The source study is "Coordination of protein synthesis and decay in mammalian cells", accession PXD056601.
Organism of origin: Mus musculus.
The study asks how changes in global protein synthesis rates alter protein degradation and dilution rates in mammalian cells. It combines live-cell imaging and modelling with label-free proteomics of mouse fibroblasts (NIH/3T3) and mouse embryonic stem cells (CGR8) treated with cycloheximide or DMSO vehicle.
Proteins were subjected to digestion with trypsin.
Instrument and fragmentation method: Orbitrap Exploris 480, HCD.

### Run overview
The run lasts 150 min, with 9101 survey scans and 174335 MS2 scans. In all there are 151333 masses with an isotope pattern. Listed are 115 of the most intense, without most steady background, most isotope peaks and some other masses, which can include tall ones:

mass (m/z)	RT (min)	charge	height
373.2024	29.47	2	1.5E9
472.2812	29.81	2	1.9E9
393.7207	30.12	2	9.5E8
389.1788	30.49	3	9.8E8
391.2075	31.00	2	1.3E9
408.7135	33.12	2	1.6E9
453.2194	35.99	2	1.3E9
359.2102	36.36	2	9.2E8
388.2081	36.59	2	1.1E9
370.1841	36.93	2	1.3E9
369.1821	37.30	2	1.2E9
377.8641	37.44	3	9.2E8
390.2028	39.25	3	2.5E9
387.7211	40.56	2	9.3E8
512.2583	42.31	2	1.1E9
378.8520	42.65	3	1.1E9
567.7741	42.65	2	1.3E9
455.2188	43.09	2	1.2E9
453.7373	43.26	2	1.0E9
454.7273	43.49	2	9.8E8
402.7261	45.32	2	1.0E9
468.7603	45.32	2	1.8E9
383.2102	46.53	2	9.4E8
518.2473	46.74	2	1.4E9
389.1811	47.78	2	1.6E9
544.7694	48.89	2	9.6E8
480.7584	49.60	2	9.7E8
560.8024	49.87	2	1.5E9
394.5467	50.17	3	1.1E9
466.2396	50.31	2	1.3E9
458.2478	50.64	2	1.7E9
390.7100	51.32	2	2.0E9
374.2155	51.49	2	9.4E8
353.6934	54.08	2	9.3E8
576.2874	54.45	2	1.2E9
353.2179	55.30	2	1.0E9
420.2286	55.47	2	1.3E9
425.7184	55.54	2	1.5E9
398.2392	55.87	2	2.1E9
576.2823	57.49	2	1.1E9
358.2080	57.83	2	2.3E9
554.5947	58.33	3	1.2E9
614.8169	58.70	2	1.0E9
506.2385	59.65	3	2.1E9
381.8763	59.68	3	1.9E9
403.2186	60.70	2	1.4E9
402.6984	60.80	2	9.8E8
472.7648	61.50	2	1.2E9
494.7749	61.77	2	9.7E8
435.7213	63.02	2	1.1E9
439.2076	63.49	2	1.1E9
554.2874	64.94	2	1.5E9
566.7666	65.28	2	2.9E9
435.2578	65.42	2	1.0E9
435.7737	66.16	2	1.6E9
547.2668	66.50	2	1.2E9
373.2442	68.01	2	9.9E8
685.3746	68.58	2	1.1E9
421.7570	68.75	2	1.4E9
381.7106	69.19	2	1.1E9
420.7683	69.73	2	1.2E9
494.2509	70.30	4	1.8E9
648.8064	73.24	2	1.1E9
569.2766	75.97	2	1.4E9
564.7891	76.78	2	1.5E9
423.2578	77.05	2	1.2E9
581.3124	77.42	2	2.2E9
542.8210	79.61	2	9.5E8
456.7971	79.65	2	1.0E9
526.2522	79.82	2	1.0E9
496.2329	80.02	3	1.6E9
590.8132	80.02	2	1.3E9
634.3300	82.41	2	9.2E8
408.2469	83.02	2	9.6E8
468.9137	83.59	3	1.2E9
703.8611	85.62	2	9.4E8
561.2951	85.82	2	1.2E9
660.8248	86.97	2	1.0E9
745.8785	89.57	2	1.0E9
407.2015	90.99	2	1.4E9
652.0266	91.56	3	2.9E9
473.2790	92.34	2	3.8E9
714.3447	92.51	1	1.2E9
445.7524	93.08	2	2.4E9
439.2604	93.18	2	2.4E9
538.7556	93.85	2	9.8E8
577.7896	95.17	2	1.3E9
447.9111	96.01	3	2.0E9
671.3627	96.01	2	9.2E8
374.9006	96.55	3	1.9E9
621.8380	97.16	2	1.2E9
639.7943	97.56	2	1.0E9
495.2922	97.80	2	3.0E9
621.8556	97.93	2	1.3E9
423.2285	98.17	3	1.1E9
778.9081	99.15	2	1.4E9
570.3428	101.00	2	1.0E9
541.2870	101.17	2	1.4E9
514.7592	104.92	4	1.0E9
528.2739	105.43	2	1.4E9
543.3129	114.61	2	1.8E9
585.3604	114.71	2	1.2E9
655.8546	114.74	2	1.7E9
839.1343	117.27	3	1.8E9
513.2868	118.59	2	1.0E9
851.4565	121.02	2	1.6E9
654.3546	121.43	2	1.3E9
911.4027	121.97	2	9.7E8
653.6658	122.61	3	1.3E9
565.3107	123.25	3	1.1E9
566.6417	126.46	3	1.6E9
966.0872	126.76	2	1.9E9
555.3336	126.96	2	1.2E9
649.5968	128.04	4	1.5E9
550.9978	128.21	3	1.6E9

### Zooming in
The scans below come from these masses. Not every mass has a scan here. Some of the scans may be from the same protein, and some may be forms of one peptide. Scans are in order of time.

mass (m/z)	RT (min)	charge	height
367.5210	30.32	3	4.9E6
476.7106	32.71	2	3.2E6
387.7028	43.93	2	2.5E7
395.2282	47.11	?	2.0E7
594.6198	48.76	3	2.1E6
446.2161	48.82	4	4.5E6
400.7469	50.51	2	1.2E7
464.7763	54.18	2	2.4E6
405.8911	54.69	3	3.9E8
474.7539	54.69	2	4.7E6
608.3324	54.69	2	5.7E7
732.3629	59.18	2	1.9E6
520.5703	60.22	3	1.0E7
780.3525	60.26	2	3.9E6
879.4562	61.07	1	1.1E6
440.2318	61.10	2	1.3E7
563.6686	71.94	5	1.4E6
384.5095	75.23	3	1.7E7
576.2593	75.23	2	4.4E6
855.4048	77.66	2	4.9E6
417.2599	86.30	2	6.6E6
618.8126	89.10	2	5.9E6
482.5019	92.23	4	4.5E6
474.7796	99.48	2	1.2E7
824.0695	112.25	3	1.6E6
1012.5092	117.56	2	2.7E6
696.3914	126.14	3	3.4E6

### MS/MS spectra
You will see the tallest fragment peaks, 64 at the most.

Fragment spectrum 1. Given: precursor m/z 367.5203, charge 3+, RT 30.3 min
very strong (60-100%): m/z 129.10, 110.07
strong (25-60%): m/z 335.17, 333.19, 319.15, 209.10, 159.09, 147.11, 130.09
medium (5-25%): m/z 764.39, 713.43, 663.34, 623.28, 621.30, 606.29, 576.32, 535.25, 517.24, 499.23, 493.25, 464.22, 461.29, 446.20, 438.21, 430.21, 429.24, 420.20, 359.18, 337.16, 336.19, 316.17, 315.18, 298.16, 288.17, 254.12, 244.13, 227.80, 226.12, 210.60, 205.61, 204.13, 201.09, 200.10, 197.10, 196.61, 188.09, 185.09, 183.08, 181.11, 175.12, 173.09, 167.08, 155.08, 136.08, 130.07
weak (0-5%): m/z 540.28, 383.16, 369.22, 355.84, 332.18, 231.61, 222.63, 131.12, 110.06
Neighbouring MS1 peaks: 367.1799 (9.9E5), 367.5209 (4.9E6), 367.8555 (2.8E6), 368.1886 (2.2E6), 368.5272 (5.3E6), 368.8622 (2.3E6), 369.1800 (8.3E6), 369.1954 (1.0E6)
Hits:
1) HAQTSDKWK | 0.99
Protein: Nucleolar complex protein 4 homolog (Noc4l, Q8BHY2)
What each peak is: Imm-H at 110.07; y1-H2O at 129.10; y1-NH3 at 130.09; y1 at 147.11; Imm-W at 159.09; a2 at 181.11; int(AQ) at 200.10; b2 at 209.10; b4-H2O 2+ at 210.60; y3-NH3 2+ at 222.63; int(DK) at 244.13; b5-H2O 2+ at 254.12; y7 3+ at 298.16; y2-H2O at 315.18; y2-NH3 at 316.17; b3-H2O at 319.15; y5 2+ at 332.18; y2 at 333.19; b3 at 337.16; b4-H2O at 420.20; int(DKW) at 430.21; b4 at 438.21; y3 at 461.29; int(SDKW) at 517.24; y4 at 576.32; y5 at 663.34; y6 at 764.39
Further peaks fit a co-eluting peptide: EAAEMGK (2+, m/z 368.17): b2 at 201.09; y2 at 204.13; y3 at 335.17; y4 at 464.22; y5 at 535.25; y6 at 606.29

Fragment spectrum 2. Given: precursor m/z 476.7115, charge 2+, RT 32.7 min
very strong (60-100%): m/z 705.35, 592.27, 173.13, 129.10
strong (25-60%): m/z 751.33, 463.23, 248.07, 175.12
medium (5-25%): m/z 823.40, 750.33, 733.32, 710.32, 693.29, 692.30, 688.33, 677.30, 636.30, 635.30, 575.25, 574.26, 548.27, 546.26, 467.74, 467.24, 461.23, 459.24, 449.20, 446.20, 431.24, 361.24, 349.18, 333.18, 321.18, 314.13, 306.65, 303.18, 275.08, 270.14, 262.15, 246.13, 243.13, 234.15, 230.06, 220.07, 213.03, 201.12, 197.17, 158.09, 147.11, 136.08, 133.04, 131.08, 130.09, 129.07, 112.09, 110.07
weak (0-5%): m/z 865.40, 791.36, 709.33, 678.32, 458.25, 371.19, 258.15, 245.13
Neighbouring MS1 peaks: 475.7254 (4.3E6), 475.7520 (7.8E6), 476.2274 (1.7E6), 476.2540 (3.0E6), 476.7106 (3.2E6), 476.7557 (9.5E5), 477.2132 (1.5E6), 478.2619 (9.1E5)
Hits:
1) SC(cam)LENSSR | 0.99
Protein: DNA-directed RNA polymerase II subunit RPB2 (Polr2b, Q8CFI7)
What each peak is: Imm-R-NH3 at 112.09; Imm-C(cam) at 133.04; y1-NH3 at 158.09; y1 at 175.12; a2 at 220.07; b2-H2O at 230.06; y2-NH3 at 245.13; b2 at 248.07; y2 at 262.15; y3 at 349.18; y4-NH3 at 446.20; y4 at 463.23; y5-H2O at 574.26; y5 at 592.27; y6-NH3 at 688.33; y6 at 705.35

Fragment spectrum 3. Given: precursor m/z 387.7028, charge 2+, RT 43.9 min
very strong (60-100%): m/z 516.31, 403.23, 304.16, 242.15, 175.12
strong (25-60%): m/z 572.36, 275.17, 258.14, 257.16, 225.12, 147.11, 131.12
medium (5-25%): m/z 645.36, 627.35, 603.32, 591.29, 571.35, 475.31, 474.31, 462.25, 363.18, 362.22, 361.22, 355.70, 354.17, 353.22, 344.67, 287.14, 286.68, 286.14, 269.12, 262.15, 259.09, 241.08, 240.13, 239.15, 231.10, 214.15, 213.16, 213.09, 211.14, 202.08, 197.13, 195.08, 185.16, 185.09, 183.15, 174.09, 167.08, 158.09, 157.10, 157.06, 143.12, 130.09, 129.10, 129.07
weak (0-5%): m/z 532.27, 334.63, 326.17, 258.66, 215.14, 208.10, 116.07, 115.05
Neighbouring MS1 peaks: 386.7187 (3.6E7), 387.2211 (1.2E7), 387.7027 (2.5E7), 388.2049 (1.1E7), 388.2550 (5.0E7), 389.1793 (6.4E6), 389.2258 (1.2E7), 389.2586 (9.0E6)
Hits:
1) EELAGQK | 0.98
Protein: Polycystin-2-like protein 1 (Pkd2l1, A2A259)
What each peak is: y1-H2O at 129.10; y1-NH3 at 130.09; y1 at 147.11; a2 at 231.10; b2-H2O at 241.08; int(LAG) at 242.15; y2-H2O at 257.16; y2-NH3 at 258.14; y5 2+ at 258.66; b2 at 259.09; y2 at 275.17; b3-H2O at 354.17; y4 at 403.23; y5 at 516.31; y6-H2O at 627.35; y6 at 645.36

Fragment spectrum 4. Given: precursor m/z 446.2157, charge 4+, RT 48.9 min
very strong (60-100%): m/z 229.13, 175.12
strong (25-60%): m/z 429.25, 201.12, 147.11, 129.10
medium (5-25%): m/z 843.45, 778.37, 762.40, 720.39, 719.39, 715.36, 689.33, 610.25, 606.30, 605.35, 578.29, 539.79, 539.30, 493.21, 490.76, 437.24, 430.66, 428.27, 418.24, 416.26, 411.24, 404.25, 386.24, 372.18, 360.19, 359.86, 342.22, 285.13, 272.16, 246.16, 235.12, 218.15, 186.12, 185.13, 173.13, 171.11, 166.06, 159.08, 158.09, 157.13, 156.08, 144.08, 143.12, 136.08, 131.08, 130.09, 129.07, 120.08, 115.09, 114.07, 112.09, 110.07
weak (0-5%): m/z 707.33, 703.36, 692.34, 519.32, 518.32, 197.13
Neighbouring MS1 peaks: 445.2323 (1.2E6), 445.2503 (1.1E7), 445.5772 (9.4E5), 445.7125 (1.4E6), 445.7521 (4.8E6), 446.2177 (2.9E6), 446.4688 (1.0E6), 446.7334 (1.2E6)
Hits:
1) SC(cam)TGALDPHKAEEPAAK | 0.90
Protein: tRNA (adenine(58)-N(1))-methyltransferase non-catalytic subunit TRM6 (Trmt6, Q8CE96)
What each peak is: Imm-H at 110.07; y1-H2O at 129.10; y1-NH3 at 130.09; y1 at 147.11; y2-NH3 at 201.12; y2 at 218.15; y3-NH3 at 272.16; y10 3+ at 359.86; y4 at 386.24; y9 2+ at 490.76; y10 2+ at 539.30; y7 at 715.36; y8 at 843.45

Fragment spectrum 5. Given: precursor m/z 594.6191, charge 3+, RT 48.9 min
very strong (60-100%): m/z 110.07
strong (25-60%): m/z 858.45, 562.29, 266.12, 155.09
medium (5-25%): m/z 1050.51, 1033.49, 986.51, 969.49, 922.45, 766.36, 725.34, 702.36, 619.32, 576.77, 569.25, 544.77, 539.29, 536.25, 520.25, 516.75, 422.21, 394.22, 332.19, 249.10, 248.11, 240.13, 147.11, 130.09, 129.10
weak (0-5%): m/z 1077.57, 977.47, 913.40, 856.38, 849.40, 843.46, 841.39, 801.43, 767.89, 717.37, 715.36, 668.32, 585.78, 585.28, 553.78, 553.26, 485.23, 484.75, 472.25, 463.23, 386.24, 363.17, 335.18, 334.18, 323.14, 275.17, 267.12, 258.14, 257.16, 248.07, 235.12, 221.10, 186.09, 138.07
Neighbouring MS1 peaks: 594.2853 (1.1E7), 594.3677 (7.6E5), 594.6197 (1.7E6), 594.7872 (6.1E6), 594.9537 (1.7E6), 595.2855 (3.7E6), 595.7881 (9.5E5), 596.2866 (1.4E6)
Same neutral mass as scan 4, at another charge and at about the same time. The peaks in common include that scan's y1, y4, y7, y8 and y10 2+.
Hits:
1) SC(cam)TGALDPHKAEEPAAK | 0.99
Protein: tRNA (adenine(58)-N(1))-methyltransferase non-catalytic subunit TRM6 (Trmt6, Q8CE96)
What each peak is: Imm-H at 110.07; y1-H2O at 129.10; y1-NH3 at 130.09; y1 at 147.11; int(PAA) at 240.13; b2 at 248.07; y5 2+ at 258.14; y4 at 386.24; int(LDPH) at 463.23; y10 2+ at 539.29; y7 at 715.36; y14 2+ at 717.37; y15 2+ at 767.89; y8 at 843.46; y10 at 1077.57

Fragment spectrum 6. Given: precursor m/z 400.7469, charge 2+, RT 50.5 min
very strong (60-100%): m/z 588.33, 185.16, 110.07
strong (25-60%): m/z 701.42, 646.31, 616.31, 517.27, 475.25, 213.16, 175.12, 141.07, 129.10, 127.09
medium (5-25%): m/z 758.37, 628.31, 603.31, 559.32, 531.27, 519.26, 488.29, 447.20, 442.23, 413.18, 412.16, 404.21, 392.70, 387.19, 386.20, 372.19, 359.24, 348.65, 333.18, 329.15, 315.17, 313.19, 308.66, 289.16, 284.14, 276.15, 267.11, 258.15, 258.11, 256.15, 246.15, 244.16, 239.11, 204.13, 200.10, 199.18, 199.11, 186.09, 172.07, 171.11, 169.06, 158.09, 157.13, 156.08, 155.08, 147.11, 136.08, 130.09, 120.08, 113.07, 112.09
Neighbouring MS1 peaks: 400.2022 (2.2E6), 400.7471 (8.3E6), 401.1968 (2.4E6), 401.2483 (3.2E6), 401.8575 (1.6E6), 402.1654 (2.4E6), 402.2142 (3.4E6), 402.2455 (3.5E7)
Hits:
1) VLIAQEK | 0.99
Protein: DNA-directed RNA polymerase II subunit RPB2 (Polr2b, Q8CFI7)
What each peak is: y1-H2O at 129.10; y1-NH3 at 130.09; y1 at 147.11; a2 at 185.16; b2 at 213.16; y2-H2O at 258.15; y2 at 276.15; int(IAQ) at 313.19; int(AQE) at 329.15; y3-H2O at 386.20; y3-NH3 at 387.19; y3 at 404.21; int(IAQE) at 442.23; y4 at 475.25; y5 at 588.33; y6 at 701.42

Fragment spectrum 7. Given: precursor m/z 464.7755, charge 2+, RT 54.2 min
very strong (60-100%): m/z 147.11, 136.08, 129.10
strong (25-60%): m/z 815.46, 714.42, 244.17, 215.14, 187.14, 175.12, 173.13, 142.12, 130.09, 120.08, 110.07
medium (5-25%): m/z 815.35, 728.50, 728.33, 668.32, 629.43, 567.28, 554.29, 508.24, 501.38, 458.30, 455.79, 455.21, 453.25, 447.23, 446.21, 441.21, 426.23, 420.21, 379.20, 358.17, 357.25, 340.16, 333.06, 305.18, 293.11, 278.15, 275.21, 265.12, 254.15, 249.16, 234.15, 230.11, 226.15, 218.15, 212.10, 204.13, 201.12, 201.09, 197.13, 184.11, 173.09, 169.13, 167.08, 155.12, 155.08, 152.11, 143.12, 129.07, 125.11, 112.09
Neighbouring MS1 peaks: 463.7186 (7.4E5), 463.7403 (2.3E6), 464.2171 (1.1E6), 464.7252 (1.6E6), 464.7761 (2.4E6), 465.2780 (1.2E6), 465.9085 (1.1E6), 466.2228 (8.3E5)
Hits:
1) ITGAQTLPK | 0.99
Protein: Volume-regulated anion channel subunit LRRC8D (Lrrc8d, Q8BGR2)
What each peak is: y1-H2O at 129.10; y1-NH3 at 130.09; y1 at 147.11; a2 at 187.14; b2-H2O at 197.13; int(TGA-H2O) at 212.10; b2 at 215.14; y2-H2O at 226.15; int(TGA) at 230.11; y2 at 244.17; b3-H2O at 254.15; y3 at 357.25; int(TGAQ) at 358.17; b5-H2O at 453.25; y4 at 458.30; b6-H2O at 554.29; y7 at 714.42; y8 at 815.46

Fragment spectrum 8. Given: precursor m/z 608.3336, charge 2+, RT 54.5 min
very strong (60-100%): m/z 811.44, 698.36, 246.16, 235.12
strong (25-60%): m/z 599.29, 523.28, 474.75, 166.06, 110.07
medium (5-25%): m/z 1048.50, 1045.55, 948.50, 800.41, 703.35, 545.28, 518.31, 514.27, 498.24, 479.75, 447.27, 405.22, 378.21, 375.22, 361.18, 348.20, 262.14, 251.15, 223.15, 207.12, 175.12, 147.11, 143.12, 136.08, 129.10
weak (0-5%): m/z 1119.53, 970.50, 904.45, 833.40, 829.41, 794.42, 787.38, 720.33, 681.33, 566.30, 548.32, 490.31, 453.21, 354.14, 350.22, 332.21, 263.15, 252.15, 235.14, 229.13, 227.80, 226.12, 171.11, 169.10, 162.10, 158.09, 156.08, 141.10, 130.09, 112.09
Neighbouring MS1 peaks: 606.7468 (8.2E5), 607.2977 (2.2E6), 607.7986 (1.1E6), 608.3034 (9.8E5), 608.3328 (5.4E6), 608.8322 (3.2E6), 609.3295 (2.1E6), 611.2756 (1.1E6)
Hits:
1) GIPHLVTHDAR | 0.99
Protein: Small ribosomal subunit protein eS4 (Rps4x, P62702)
What each peak is: Imm-H at 110.07; Imm-R-NH3 at 112.09; a2 at 143.12; y1-NH3 at 158.09; b2 at 171.11; y1 at 175.12; int(PH-CO) at 207.12; int(HL-CO) at 223.15; y2-NH3 at 229.13; int(PH) at 235.12; y2 at 246.16; int(HL) at 251.15; int(IPH) at 348.20; int(HLV) at 350.22; int(THD) at 354.14; y3 at 361.18; b4 at 405.22; int(PHLV) at 447.27; int(VTHD) at 453.21; y8 2+ at 474.75; a5 at 490.31; y4 at 498.24; y9-H2O 2+ at 514.27; b5 at 518.31; y9 2+ at 523.28; int(PHLVT) at 548.32; y5 at 599.29; y6-NH3 at 681.33; y6 at 698.36; y7-NH3 at 794.42; y7 at 811.44; y8 at 948.50; y9 at 1045.55

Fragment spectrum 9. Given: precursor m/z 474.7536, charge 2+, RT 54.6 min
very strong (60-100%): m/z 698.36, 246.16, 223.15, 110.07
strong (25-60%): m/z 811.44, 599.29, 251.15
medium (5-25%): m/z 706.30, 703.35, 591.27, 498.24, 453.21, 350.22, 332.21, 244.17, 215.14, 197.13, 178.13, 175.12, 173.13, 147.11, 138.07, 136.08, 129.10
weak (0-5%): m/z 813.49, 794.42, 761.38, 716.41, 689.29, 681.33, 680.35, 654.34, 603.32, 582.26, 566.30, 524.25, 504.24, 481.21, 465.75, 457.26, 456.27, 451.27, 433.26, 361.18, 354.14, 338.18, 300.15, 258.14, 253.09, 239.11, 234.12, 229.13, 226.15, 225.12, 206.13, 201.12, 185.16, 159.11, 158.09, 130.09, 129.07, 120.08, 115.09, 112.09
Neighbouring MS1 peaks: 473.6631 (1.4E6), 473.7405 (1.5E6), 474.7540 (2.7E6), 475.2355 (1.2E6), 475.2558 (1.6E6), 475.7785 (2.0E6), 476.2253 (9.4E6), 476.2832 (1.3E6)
Relative to scan 8, the neutral mass is about 267.16 Da lighter. The two peak together, so the shorter may have broken off the longer in the ion source. Recurring here: that scan's y1, y2, y3, y4, y5, y6 and y7. Moved by the same mass: scan 8's b5 to 251.15 (b2 here).
Hits:
1) HLVTHDAR | 0.99
Protein: Small ribosomal subunit protein eS4 (Rps4x, P62702)
What each peak is: Imm-H at 110.07; Imm-R-NH3 at 112.09; y1-NH3 at 158.09; int(VT-CO) at 173.13; y1 at 175.12; int(VT) at 201.12; a2 at 223.15; int(TH) at 239.11; y2 at 246.16; b2 at 251.15; int(HD) at 253.09; y5 2+ at 300.15; b3-H2O at 332.21; int(VTH) at 338.18; b3 at 350.22; int(THD) at 354.14; y3 at 361.18; b4-H2O at 433.26; b4 at 451.27; int(VTHD) at 453.21; p-H2O 2+ at 465.75; y4-NH3 at 481.21; y4 at 498.24; y5-NH3 at 582.26; y5 at 599.29; y6-H2O at 680.35; y6-NH3 at 681.33; y6 at 698.36; b6 at 703.35; y7-NH3 at 794.42; y7 at 811.44

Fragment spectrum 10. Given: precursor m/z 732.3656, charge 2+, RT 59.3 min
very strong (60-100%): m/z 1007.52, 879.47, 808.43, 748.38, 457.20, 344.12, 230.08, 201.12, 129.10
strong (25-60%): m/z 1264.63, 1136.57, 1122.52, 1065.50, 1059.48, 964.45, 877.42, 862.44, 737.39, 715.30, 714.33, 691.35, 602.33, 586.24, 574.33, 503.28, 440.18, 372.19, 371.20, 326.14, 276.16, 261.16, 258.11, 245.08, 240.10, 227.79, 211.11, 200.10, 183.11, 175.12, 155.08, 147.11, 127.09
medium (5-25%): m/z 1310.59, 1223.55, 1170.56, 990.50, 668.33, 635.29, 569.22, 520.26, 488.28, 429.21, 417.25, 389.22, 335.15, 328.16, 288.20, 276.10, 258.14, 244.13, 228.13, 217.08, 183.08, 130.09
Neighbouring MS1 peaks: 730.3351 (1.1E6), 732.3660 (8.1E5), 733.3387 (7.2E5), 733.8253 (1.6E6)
Hits:
1) AQQEQAAYQASLR | 0.99
Protein: Transforming acidic coiled-coil-containing protein 2 (Tacc2, Q9JJG0)
What each peak is: y1 at 175.12; b2-NH3 at 183.08; b2 at 200.10; y2 at 288.20; b3 at 328.16; a4 at 429.21; b4-NH3 at 440.18; b4 at 457.20; y5 at 574.33; y6 at 737.39; y7 at 808.43; y8-NH3 at 862.44; y8 at 879.47; y9-NH3 at 990.50; y9 at 1007.52; y10 at 1136.57; y11 at 1264.63

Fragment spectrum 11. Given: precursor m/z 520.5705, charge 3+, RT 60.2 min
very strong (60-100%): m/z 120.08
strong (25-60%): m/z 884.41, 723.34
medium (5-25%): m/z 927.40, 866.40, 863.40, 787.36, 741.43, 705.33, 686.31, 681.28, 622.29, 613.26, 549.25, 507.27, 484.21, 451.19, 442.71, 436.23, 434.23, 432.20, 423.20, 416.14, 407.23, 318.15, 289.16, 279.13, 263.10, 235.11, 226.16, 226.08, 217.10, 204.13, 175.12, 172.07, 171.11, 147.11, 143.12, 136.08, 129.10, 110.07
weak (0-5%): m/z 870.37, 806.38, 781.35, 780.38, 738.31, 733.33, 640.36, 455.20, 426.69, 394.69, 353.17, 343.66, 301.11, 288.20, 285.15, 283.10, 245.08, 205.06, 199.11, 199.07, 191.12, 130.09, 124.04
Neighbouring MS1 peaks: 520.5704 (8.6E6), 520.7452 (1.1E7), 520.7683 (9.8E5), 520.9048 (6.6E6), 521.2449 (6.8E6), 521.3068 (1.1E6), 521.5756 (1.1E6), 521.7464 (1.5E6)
Hits:
1) FDENGLPTHDTEGK | 0.99
Protein: Cysteine--tRNA ligase, cytoplasmic (Cars1, Q9ER72)
What each peak is: Imm-H at 110.07; Imm-F at 120.08; y1-H2O at 129.10; y1-NH3 at 130.09; y1 at 147.11; y2 at 204.13; a2 at 235.11; b2 at 263.10; int(ENG-H2O) at 283.10; int(NGL) at 285.15; int(ENG) at 301.11; y6 2+ at 343.66; int(DENG) at 416.14; y4 at 434.23; y8 2+ at 442.71; int(PTHD) at 451.19; y5 at 549.25; int(PTHDTE) at 681.28; y6 at 686.31; y7 at 787.36; y8-H2O at 866.40; y8 at 884.41
Further peaks fit a co-eluting peptide: LGM(ox)TDAFGGR (2+, m/z 520.74): b2 at 171.11; y1 at 175.12; y3 at 289.16; b3 at 318.15; y4 at 436.23; y5 at 507.27; y6 at 622.29; y7 at 723.34; y9 at 927.40

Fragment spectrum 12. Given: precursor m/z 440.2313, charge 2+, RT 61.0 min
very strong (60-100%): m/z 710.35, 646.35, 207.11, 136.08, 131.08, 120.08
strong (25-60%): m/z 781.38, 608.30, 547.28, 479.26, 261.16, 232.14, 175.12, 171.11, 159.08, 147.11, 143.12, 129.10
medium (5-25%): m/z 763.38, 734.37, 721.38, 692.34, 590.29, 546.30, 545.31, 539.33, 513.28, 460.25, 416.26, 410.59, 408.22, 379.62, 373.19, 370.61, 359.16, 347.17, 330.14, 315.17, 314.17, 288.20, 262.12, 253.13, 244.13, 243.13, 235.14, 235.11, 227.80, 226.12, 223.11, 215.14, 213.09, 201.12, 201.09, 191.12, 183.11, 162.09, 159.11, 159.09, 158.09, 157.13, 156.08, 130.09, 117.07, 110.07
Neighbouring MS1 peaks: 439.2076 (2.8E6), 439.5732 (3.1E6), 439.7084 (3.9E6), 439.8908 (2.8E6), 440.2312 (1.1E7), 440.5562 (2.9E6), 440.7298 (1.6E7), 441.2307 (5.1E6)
Hits:
1) SAIEAFNK | 0.95
Protein: Signal recognition particle subunit SRP68 (Srp68, Q8BMA6)
What each peak is: Imm-F at 120.08; y1-H2O at 129.10; y1-NH3 at 130.09; a2 at 131.08; y1 at 147.11; b2 at 159.08; y2-NH3 at 244.13; y2 at 261.16; int(AIE) at 314.17; y3 at 408.22; y4 at 479.26; y5-H2O at 590.29; y5 at 608.30; y6 at 721.38

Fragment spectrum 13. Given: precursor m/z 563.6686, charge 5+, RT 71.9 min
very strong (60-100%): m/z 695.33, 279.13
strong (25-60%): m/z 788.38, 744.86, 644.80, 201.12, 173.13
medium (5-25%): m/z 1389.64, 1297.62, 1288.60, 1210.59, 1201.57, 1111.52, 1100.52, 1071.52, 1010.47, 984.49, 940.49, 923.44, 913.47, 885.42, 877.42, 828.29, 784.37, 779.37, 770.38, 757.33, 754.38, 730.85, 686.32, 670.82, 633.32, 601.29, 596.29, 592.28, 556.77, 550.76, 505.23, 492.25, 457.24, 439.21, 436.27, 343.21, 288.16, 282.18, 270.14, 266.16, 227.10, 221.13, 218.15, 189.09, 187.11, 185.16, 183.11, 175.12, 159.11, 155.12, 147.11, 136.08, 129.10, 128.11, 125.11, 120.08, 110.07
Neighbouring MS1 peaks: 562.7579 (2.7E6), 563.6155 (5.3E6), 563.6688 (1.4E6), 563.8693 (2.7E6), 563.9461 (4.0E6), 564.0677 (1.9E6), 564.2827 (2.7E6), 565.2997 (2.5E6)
Hits:
1) VMVHHPQGPELDADPYDPTEKDPAR | 0.90
Protein: a variant or close relative of Nucleolar complex protein 4 homolog (Noc4l, Q8BHY2)
What each peak is: Imm-H at 110.07; Imm-Y at 136.08; y1 at 175.12; y3 at 343.21; y8 2+ at 457.24; b9 2+ at 492.25; b10 2+ at 556.77; y11 2+ at 644.80; b12 2+ at 670.82; y8 at 913.47

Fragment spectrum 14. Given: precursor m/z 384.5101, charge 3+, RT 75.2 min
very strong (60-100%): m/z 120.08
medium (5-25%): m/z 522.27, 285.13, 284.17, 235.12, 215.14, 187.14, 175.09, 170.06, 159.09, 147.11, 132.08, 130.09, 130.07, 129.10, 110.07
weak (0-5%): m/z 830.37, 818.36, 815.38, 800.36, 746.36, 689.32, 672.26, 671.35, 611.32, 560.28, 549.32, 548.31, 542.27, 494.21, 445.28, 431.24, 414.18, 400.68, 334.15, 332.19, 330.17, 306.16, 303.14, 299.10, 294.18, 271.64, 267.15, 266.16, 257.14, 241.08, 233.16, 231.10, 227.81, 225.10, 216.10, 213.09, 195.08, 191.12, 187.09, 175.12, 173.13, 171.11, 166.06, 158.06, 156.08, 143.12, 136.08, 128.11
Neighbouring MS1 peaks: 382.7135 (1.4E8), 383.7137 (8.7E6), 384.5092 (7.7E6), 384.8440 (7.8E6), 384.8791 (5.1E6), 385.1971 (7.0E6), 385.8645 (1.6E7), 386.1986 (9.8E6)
Hits:
1) FWEEEFHK | 0.99
Protein: Cysteine--tRNA ligase, cytoplasmic (Cars1, Q9ER72)
What each peak is: Imm-H at 110.07; Imm-F at 120.08; y1-H2O at 129.10; y1-NH3 at 130.09; y1 at 147.11; Imm-W at 159.09; int(FH-CO) at 257.14; y2-H2O at 266.16; y2-NH3 at 267.15; y4-H2O 2+ at 271.64; y2 at 284.17; int(FH) at 285.13; a2 at 306.16; b2 at 334.15; y6-H2O 2+ at 400.68; int(EFH) at 414.18; y3 at 431.24; b7-H2O 2+ at 494.21; y4-H2O at 542.27; y4 at 560.28; y5 at 689.32; y6-H2O at 800.36; y6 at 818.36

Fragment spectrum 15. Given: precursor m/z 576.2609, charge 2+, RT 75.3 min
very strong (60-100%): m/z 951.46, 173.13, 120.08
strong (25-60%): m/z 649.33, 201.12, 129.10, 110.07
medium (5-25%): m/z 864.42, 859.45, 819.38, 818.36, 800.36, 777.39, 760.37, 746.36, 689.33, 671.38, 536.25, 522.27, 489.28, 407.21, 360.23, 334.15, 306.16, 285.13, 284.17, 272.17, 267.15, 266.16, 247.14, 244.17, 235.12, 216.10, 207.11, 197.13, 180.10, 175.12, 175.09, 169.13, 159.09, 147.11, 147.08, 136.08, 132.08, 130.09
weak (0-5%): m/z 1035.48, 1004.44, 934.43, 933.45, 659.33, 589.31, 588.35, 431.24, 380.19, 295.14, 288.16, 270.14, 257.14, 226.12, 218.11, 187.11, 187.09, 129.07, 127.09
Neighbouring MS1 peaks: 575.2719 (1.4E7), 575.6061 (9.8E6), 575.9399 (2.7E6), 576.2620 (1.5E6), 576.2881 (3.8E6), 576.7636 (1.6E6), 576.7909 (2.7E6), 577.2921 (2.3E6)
The same neutral mass as scan 14, in a different charge state and at about the same time. Recurring here: that scan's b2, y1, y2, y3, y5 and y6.
Hits:
1) FWEEEFHK | 0.99
Protein: Cysteine--tRNA ligase, cytoplasmic (Cars1, Q9ER72)
What each peak is: Imm-H at 110.07; Imm-F at 120.08; y1-H2O at 129.10; y1-NH3 at 130.09; y1 at 147.11; Imm-W at 159.09; y2-H2O at 266.16; y2 at 284.17; a2 at 306.16; b2 at 334.15; y3 at 431.24; y5 at 689.33; y6-H2O at 800.36; y6 at 818.36; y7 at 1004.44

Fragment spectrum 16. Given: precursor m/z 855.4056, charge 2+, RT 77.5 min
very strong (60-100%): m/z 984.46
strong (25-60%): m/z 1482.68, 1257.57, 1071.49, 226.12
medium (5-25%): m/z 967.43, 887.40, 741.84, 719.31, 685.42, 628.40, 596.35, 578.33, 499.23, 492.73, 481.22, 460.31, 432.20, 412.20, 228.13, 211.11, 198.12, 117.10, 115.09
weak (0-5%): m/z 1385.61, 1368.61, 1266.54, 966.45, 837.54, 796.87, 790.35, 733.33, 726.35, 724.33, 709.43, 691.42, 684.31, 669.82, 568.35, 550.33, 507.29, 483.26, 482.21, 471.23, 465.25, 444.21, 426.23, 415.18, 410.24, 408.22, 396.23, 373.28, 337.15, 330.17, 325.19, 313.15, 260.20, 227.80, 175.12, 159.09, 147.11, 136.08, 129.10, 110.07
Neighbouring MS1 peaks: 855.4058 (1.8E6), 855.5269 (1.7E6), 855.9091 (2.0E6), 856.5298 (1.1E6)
Hits:
1) VQPQWSPPAGTEPC(cam)R | 0.99
Protein: Cysteine--tRNA ligase, cytoplasmic (Cars1, Q9ER72)
What each peak is: Imm-W at 159.09; y1 at 175.12; int(QP-CO) at 198.12; b2-NH3 at 211.11; int(QP) at 226.12; b2 at 228.13; b3 at 325.19; int(PQW) at 412.20; y3-NH3 at 415.18; y3 at 432.20; y8 2+ at 444.21; y9 2+ at 492.73; int(PQWS) at 499.23; y12-H2O 2+ at 684.31; y6 at 719.31; b6 at 726.35; y13-NH3 2+ at 733.33; y13 2+ at 741.84; y7 at 790.35; y14-H2O 2+ at 796.87; y8 at 887.40; y9-H2O at 966.45; y9-NH3 at 967.43; y9 at 984.46; y10 at 1071.49; y11 at 1257.57; y12-NH3 at 1368.61; y13 at 1482.68

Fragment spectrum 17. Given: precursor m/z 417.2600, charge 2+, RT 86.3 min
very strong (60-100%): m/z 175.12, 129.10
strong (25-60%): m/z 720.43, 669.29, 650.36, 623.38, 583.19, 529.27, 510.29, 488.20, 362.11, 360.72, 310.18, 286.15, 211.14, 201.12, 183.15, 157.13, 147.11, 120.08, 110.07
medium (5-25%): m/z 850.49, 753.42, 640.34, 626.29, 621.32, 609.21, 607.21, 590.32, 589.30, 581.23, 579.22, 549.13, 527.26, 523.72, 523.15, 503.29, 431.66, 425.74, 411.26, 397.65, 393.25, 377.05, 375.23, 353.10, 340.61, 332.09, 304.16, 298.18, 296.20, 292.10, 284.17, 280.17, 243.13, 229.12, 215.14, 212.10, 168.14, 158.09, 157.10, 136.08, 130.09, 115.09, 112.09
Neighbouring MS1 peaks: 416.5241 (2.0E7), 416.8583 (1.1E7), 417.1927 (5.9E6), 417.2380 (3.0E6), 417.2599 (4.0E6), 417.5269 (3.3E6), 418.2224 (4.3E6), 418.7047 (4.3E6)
Hits:
1) LPLSLYK | 0.99
Protein: Nucleolar complex protein 4 homolog (Noc4l, Q8BHY2)
What each peak is: y1-H2O at 129.10; y1-NH3 at 130.09; Imm-Y at 136.08; y1 at 147.11; a2 at 183.15; b2 at 211.14; int(PLS-H2O) at 280.17; int(PLS) at 298.18; y2 at 310.18; y6 2+ at 360.72; b4-H2O at 393.25; b4 at 411.26; y4 at 510.29; y5 at 623.38; y6 at 720.43

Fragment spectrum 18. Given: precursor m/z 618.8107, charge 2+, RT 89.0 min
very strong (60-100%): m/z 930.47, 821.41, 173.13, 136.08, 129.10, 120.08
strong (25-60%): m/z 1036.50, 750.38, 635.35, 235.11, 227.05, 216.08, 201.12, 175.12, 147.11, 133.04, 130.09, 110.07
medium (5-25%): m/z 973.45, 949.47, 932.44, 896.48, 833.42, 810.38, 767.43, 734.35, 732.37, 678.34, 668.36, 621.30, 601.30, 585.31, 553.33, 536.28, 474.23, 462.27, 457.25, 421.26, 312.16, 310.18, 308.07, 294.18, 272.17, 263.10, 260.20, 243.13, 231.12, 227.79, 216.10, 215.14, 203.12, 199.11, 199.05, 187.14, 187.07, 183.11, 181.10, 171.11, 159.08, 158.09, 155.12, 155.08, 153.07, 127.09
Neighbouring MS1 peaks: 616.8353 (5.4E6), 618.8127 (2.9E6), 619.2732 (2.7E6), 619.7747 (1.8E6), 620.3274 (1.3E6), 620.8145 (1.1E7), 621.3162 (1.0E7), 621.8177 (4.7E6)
Hits:
1) SLSQADVDVFR | 0.99
Protein: Cysteine--tRNA ligase, cytoplasmic (Cars1, Q9ER72)
What each peak is: Imm-F at 120.08; y1-NH3 at 158.09; a2 at 173.13; y1 at 175.12; b2-H2O at 183.11; b2 at 201.12; y3 at 421.26; y4 at 536.28; y5 at 635.35; y6-H2O at 732.37; y6 at 750.38; y7 at 821.41; y8-NH3 at 932.44; y8 at 949.47; y9 at 1036.50

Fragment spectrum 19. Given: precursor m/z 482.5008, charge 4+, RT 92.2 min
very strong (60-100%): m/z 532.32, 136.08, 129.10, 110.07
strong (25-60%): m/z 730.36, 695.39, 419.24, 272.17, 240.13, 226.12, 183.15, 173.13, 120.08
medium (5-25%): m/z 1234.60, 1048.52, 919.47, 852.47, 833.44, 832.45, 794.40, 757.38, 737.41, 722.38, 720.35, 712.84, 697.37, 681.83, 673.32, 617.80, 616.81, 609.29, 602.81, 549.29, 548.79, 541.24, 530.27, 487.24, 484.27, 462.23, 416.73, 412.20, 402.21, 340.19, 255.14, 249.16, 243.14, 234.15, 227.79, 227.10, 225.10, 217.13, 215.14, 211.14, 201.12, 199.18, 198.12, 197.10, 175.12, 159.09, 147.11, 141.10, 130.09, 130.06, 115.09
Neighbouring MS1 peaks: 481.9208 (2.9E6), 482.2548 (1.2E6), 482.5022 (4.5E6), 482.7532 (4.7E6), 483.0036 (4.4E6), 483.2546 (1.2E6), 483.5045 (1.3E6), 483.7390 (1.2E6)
Hits:
1) PLEKPQWESHYLFPR | 0.99
Protein: Nucleolar complex protein 4 homolog (Noc4l, Q8BHY2)
What each peak is: Imm-H at 110.07; Imm-F at 120.08; Imm-Y at 136.08; Imm-W at 159.09; y1 at 175.12; a2 at 183.15; int(SH-CO) at 197.10; int(PQ-CO) at 198.12; b2 at 211.14; int(LE-CO) at 215.14; int(SH) at 225.10; int(PQ) at 226.12; int(LE) at 243.14; y2-NH3 at 255.14; y2 at 272.17; b3 at 340.19; y3-NH3 at 402.21; y9 3+ at 412.20; y6 2+ at 416.73; y3 at 419.24; y11 3+ at 487.24; y4 at 532.32; int(PQWE) at 541.24; y9-NH3 2+ at 609.29; b10 2+ at 616.81; y9 2+ at 617.80; y10-NH3 2+ at 673.32; y10 2+ at 681.83; y5 at 695.39; y11 2+ at 730.36; y12 2+ at 794.40; y6 at 832.45; y7 at 919.47; y8 at 1048.52; y9 at 1234.60

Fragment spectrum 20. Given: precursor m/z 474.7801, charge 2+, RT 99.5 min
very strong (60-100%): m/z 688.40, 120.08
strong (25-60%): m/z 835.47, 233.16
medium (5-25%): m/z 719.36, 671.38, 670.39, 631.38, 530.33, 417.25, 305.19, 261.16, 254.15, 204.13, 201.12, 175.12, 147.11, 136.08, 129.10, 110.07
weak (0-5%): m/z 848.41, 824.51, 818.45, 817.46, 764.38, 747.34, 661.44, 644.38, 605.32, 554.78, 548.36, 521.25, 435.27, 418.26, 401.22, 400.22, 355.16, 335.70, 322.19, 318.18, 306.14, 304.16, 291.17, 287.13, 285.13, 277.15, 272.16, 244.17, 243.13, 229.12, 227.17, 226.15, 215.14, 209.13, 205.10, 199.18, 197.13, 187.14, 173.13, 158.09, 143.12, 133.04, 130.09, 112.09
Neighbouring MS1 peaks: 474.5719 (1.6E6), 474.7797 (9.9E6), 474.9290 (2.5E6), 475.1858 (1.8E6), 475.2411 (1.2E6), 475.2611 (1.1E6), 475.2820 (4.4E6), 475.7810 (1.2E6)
Hits:
1) LFGTLLER | 0.98
Protein: Nucleolar complex protein 4 homolog (Noc4l, Q8BHY2) (or a close relative)
What each peak is: Imm-R-NH3 at 112.09; Imm-F at 120.08; y1-NH3 at 158.09; y1 at 175.12; int(TL-CO) at 187.14; int(TL-H2O) at 197.13; int(LL-CO) at 199.18; int(FG) at 205.10; int(TL) at 215.14; int(LL) at 227.17; a2 at 233.16; int(LE) at 243.13; int(GTL-H2O) at 254.15; b2 at 261.16; int(GTL) at 272.16; y2-NH3 at 287.13; y2 at 304.16; int(FGT) at 306.14; b3 at 318.18; y6-H2O 2+ at 335.70; y3-NH3 at 400.22; b4-H2O at 401.22; y3 at 417.25; y4 at 530.33; y5 at 631.38; y6-H2O at 670.39; y6 at 688.40; y7-H2O at 817.46; y7-NH3 at 818.45; y7 at 835.47

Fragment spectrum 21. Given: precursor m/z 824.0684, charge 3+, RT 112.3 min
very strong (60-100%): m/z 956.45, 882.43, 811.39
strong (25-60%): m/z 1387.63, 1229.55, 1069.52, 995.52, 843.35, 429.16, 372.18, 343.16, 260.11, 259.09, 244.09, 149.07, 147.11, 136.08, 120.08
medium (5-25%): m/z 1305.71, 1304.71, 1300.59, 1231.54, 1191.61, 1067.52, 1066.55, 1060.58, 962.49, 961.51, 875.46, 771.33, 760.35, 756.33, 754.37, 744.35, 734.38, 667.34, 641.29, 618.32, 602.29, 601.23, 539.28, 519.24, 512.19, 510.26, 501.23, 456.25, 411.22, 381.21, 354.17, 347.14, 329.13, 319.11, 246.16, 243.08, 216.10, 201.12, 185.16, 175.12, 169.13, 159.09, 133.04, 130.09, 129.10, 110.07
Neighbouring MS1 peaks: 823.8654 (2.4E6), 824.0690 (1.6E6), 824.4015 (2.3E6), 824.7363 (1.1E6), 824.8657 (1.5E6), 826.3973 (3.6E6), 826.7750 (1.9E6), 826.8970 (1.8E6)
Hits:
1) EELFVGSLPSEDTALAGSQGATYK | 0.99
Protein: Nucleolar complex protein 4 homolog (Noc4l, Q8BHY2)
What each peak is: Imm-F at 120.08; y1-H2O at 129.10; y1-NH3 at 130.09; Imm-Y at 136.08; y1 at 147.11; int(AGS) at 216.10; b2 at 259.09; b3-H2O at 354.17; b3 at 372.18; y3 at 411.22; int(PSED) at 429.16; b4-H2O at 501.23; b4 at 519.24; y5 at 539.28; b5 at 618.32; y6 at 667.34; b7-H2O at 744.35; y7 at 754.37; y8 at 811.39; b8 at 875.46; y9 at 882.43; y10 at 995.52; y11 at 1066.55
Further peaks fit a co-eluting peptide: MQSAC(cam)LLSDMESFK (2+, m/z 823.86): b2 at 260.11; b3 at 347.14; y3 at 381.21; y4 at 510.26; y5 at 641.29; y6 at 756.33; y7 at 843.35; y9 at 1069.52; y10 at 1229.55; y11 at 1300.59; y12 at 1387.63

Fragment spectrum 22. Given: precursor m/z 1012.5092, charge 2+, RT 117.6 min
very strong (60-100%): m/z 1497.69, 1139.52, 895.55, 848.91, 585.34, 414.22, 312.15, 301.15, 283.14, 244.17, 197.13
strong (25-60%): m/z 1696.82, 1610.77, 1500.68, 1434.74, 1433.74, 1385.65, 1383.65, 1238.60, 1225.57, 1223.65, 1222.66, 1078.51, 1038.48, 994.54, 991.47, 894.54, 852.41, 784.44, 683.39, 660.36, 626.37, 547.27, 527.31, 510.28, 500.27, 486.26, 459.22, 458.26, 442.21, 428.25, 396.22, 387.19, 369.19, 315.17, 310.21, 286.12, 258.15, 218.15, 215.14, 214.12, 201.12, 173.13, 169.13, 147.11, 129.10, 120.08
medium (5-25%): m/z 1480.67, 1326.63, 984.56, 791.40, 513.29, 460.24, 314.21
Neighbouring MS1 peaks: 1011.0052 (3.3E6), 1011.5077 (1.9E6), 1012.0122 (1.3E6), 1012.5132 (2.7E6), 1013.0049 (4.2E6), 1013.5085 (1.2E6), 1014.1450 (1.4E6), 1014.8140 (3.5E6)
Hits:
1) VNSLLNGTFSAEMLSSEPK | 0.90
Protein: tRNA (adenine(58)-N(1))-methyltransferase non-catalytic subunit TRM6 (Trmt6, Q8CE96)
What each peak is: Imm-F at 120.08; y1-H2O at 129.10; y1 at 147.11; b2 at 214.12; y2 at 244.17; b3-H2O at 283.14; b3 at 301.15; int(SLL) at 314.21; int(NSL) at 315.17; b4-H2O at 396.22; int(NSLL) at 428.25; y4 at 460.24; y5 at 547.27; y6 at 660.36; y7 at 791.40; y9 at 991.47; y10 at 1078.51; y11 at 1225.57; y12 at 1326.63; y13 at 1383.65; y14-NH3 at 1480.67; y14 at 1497.69; y15 at 1610.77

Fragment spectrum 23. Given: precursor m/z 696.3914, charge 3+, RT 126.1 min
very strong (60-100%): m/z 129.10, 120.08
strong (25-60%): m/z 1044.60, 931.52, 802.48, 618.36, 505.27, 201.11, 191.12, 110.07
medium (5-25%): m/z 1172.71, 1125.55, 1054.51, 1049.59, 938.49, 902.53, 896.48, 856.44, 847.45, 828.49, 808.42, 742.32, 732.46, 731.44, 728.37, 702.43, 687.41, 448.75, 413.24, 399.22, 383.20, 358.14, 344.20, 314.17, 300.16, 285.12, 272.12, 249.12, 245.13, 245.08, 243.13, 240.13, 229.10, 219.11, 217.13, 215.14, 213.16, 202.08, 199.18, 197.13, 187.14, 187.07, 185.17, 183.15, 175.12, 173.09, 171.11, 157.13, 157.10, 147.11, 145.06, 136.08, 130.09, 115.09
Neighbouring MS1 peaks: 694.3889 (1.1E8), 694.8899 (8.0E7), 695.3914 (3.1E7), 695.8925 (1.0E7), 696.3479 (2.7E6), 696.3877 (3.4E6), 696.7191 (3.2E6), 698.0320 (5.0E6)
Hits:
1) SGGTEGLLAEKLEALITQTR | 0.90
Protein: Signal recognition particle subunit SRP68 (Srp68, Q8BMA6)
What each peak is: b2 at 145.06; y1 at 175.12; b3 at 202.08; b4-H2O at 285.12; int(EGL) at 300.16; int(LAE) at 314.17; int(EGLL) at 413.24; y4 at 505.27; y5 at 618.36; y6 at 731.44; y7 at 802.48; y15 2+ at 828.49; y8 at 931.52; y9 at 1044.60; y10 at 1172.71

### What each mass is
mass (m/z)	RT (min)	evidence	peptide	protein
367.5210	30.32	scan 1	HAQTSDKWK	Noc4l
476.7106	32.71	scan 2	SC(cam)LENSSR	Polr2b
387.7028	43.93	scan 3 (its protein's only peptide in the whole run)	EELAGQK	Pkd2l1 (rests on one peptide)
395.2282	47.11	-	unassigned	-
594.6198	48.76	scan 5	SC(cam)TGALDPHKAEEPAAK	Trmt6
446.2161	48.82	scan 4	SC(cam)TGALDPHKAEEPAAK	Trmt6
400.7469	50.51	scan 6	VLIAQEK	Polr2b
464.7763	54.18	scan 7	ITGAQTLPK	Lrrc8d
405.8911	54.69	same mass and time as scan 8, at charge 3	GIPHLVTHDAR	Rps4x
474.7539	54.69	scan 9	HLVTHDAR	Rps4x
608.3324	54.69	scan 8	GIPHLVTHDAR	Rps4x
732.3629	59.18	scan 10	AQQEQAAYQASLR	Tacc2
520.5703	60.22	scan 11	FDENGLPTHDTEGK	Cars1
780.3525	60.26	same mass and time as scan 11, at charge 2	FDENGLPTHDTEGK	Cars1
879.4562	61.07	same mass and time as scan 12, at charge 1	SAIEAFNK	Srp68
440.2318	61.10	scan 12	SAIEAFNK	Srp68
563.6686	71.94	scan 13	VMVHHPQGPELDADPYDPTEKDPAR	a variant or close relative of Noc4l
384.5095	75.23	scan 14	FWEEEFHK	Cars1
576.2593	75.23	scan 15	FWEEEFHK	Cars1
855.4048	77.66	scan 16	VQPQWSPPAGTEPC(cam)R	Cars1
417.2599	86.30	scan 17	LPLSLYK	Noc4l
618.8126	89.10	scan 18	SLSQADVDVFR	Cars1
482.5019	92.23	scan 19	PLEKPQWESHYLFPR	Noc4l
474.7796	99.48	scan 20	LFGTLLER	Noc4l (or a close relative)
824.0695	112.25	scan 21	EELFVGSLPSEDTALAGSQGATYK	Noc4l
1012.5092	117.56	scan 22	VNSLLNGTFSAEMLSSEPK	Trmt6
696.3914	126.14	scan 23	SGGTEGLLAEKLEALITQTR	Srp68

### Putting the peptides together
- Scans 1, 13, 17, 19, 20 and 21: 6 peptides of Nucleolar complex protein 4 homolog (Noc4l, Q8BHY2) or of its close relatives.
- Scans 2 and 6: 2 peptides of DNA-directed RNA polymerase II subunit RPB2 (Polr2b, Q8CFI7). These scans cover residues 193-199 and 223-230 of its 1174 residues.
- Scans 4, 5 and 22: 2 peptides of tRNA (adenine(58)-N(1))-methyltransferase non-catalytic subunit TRM6 (Trmt6, Q8CE96). These scans cover residues 263-281 and 472-488 of its 497 residues.
- Scans 8 and 9: 2 peptides of Small ribosomal subunit protein eS4 (Rps4x, P62702). These scans cover residues 135-145 of its 263 residues.
- Scans 11, 14, 15, 16 and 18: 4 peptides of Cysteine--tRNA ligase, cytoplasmic (Cars1, Q9ER72). These scans cover residues 42-52, 97-111, 301-308 and 784-797 of its 831 residues.
- Scans 12 and 23: 2 peptides of Signal recognition particle subunit SRP68 (Srp68, Q8BMA6). These scans cover residues 205-212 and 266-285 of its 625 residues.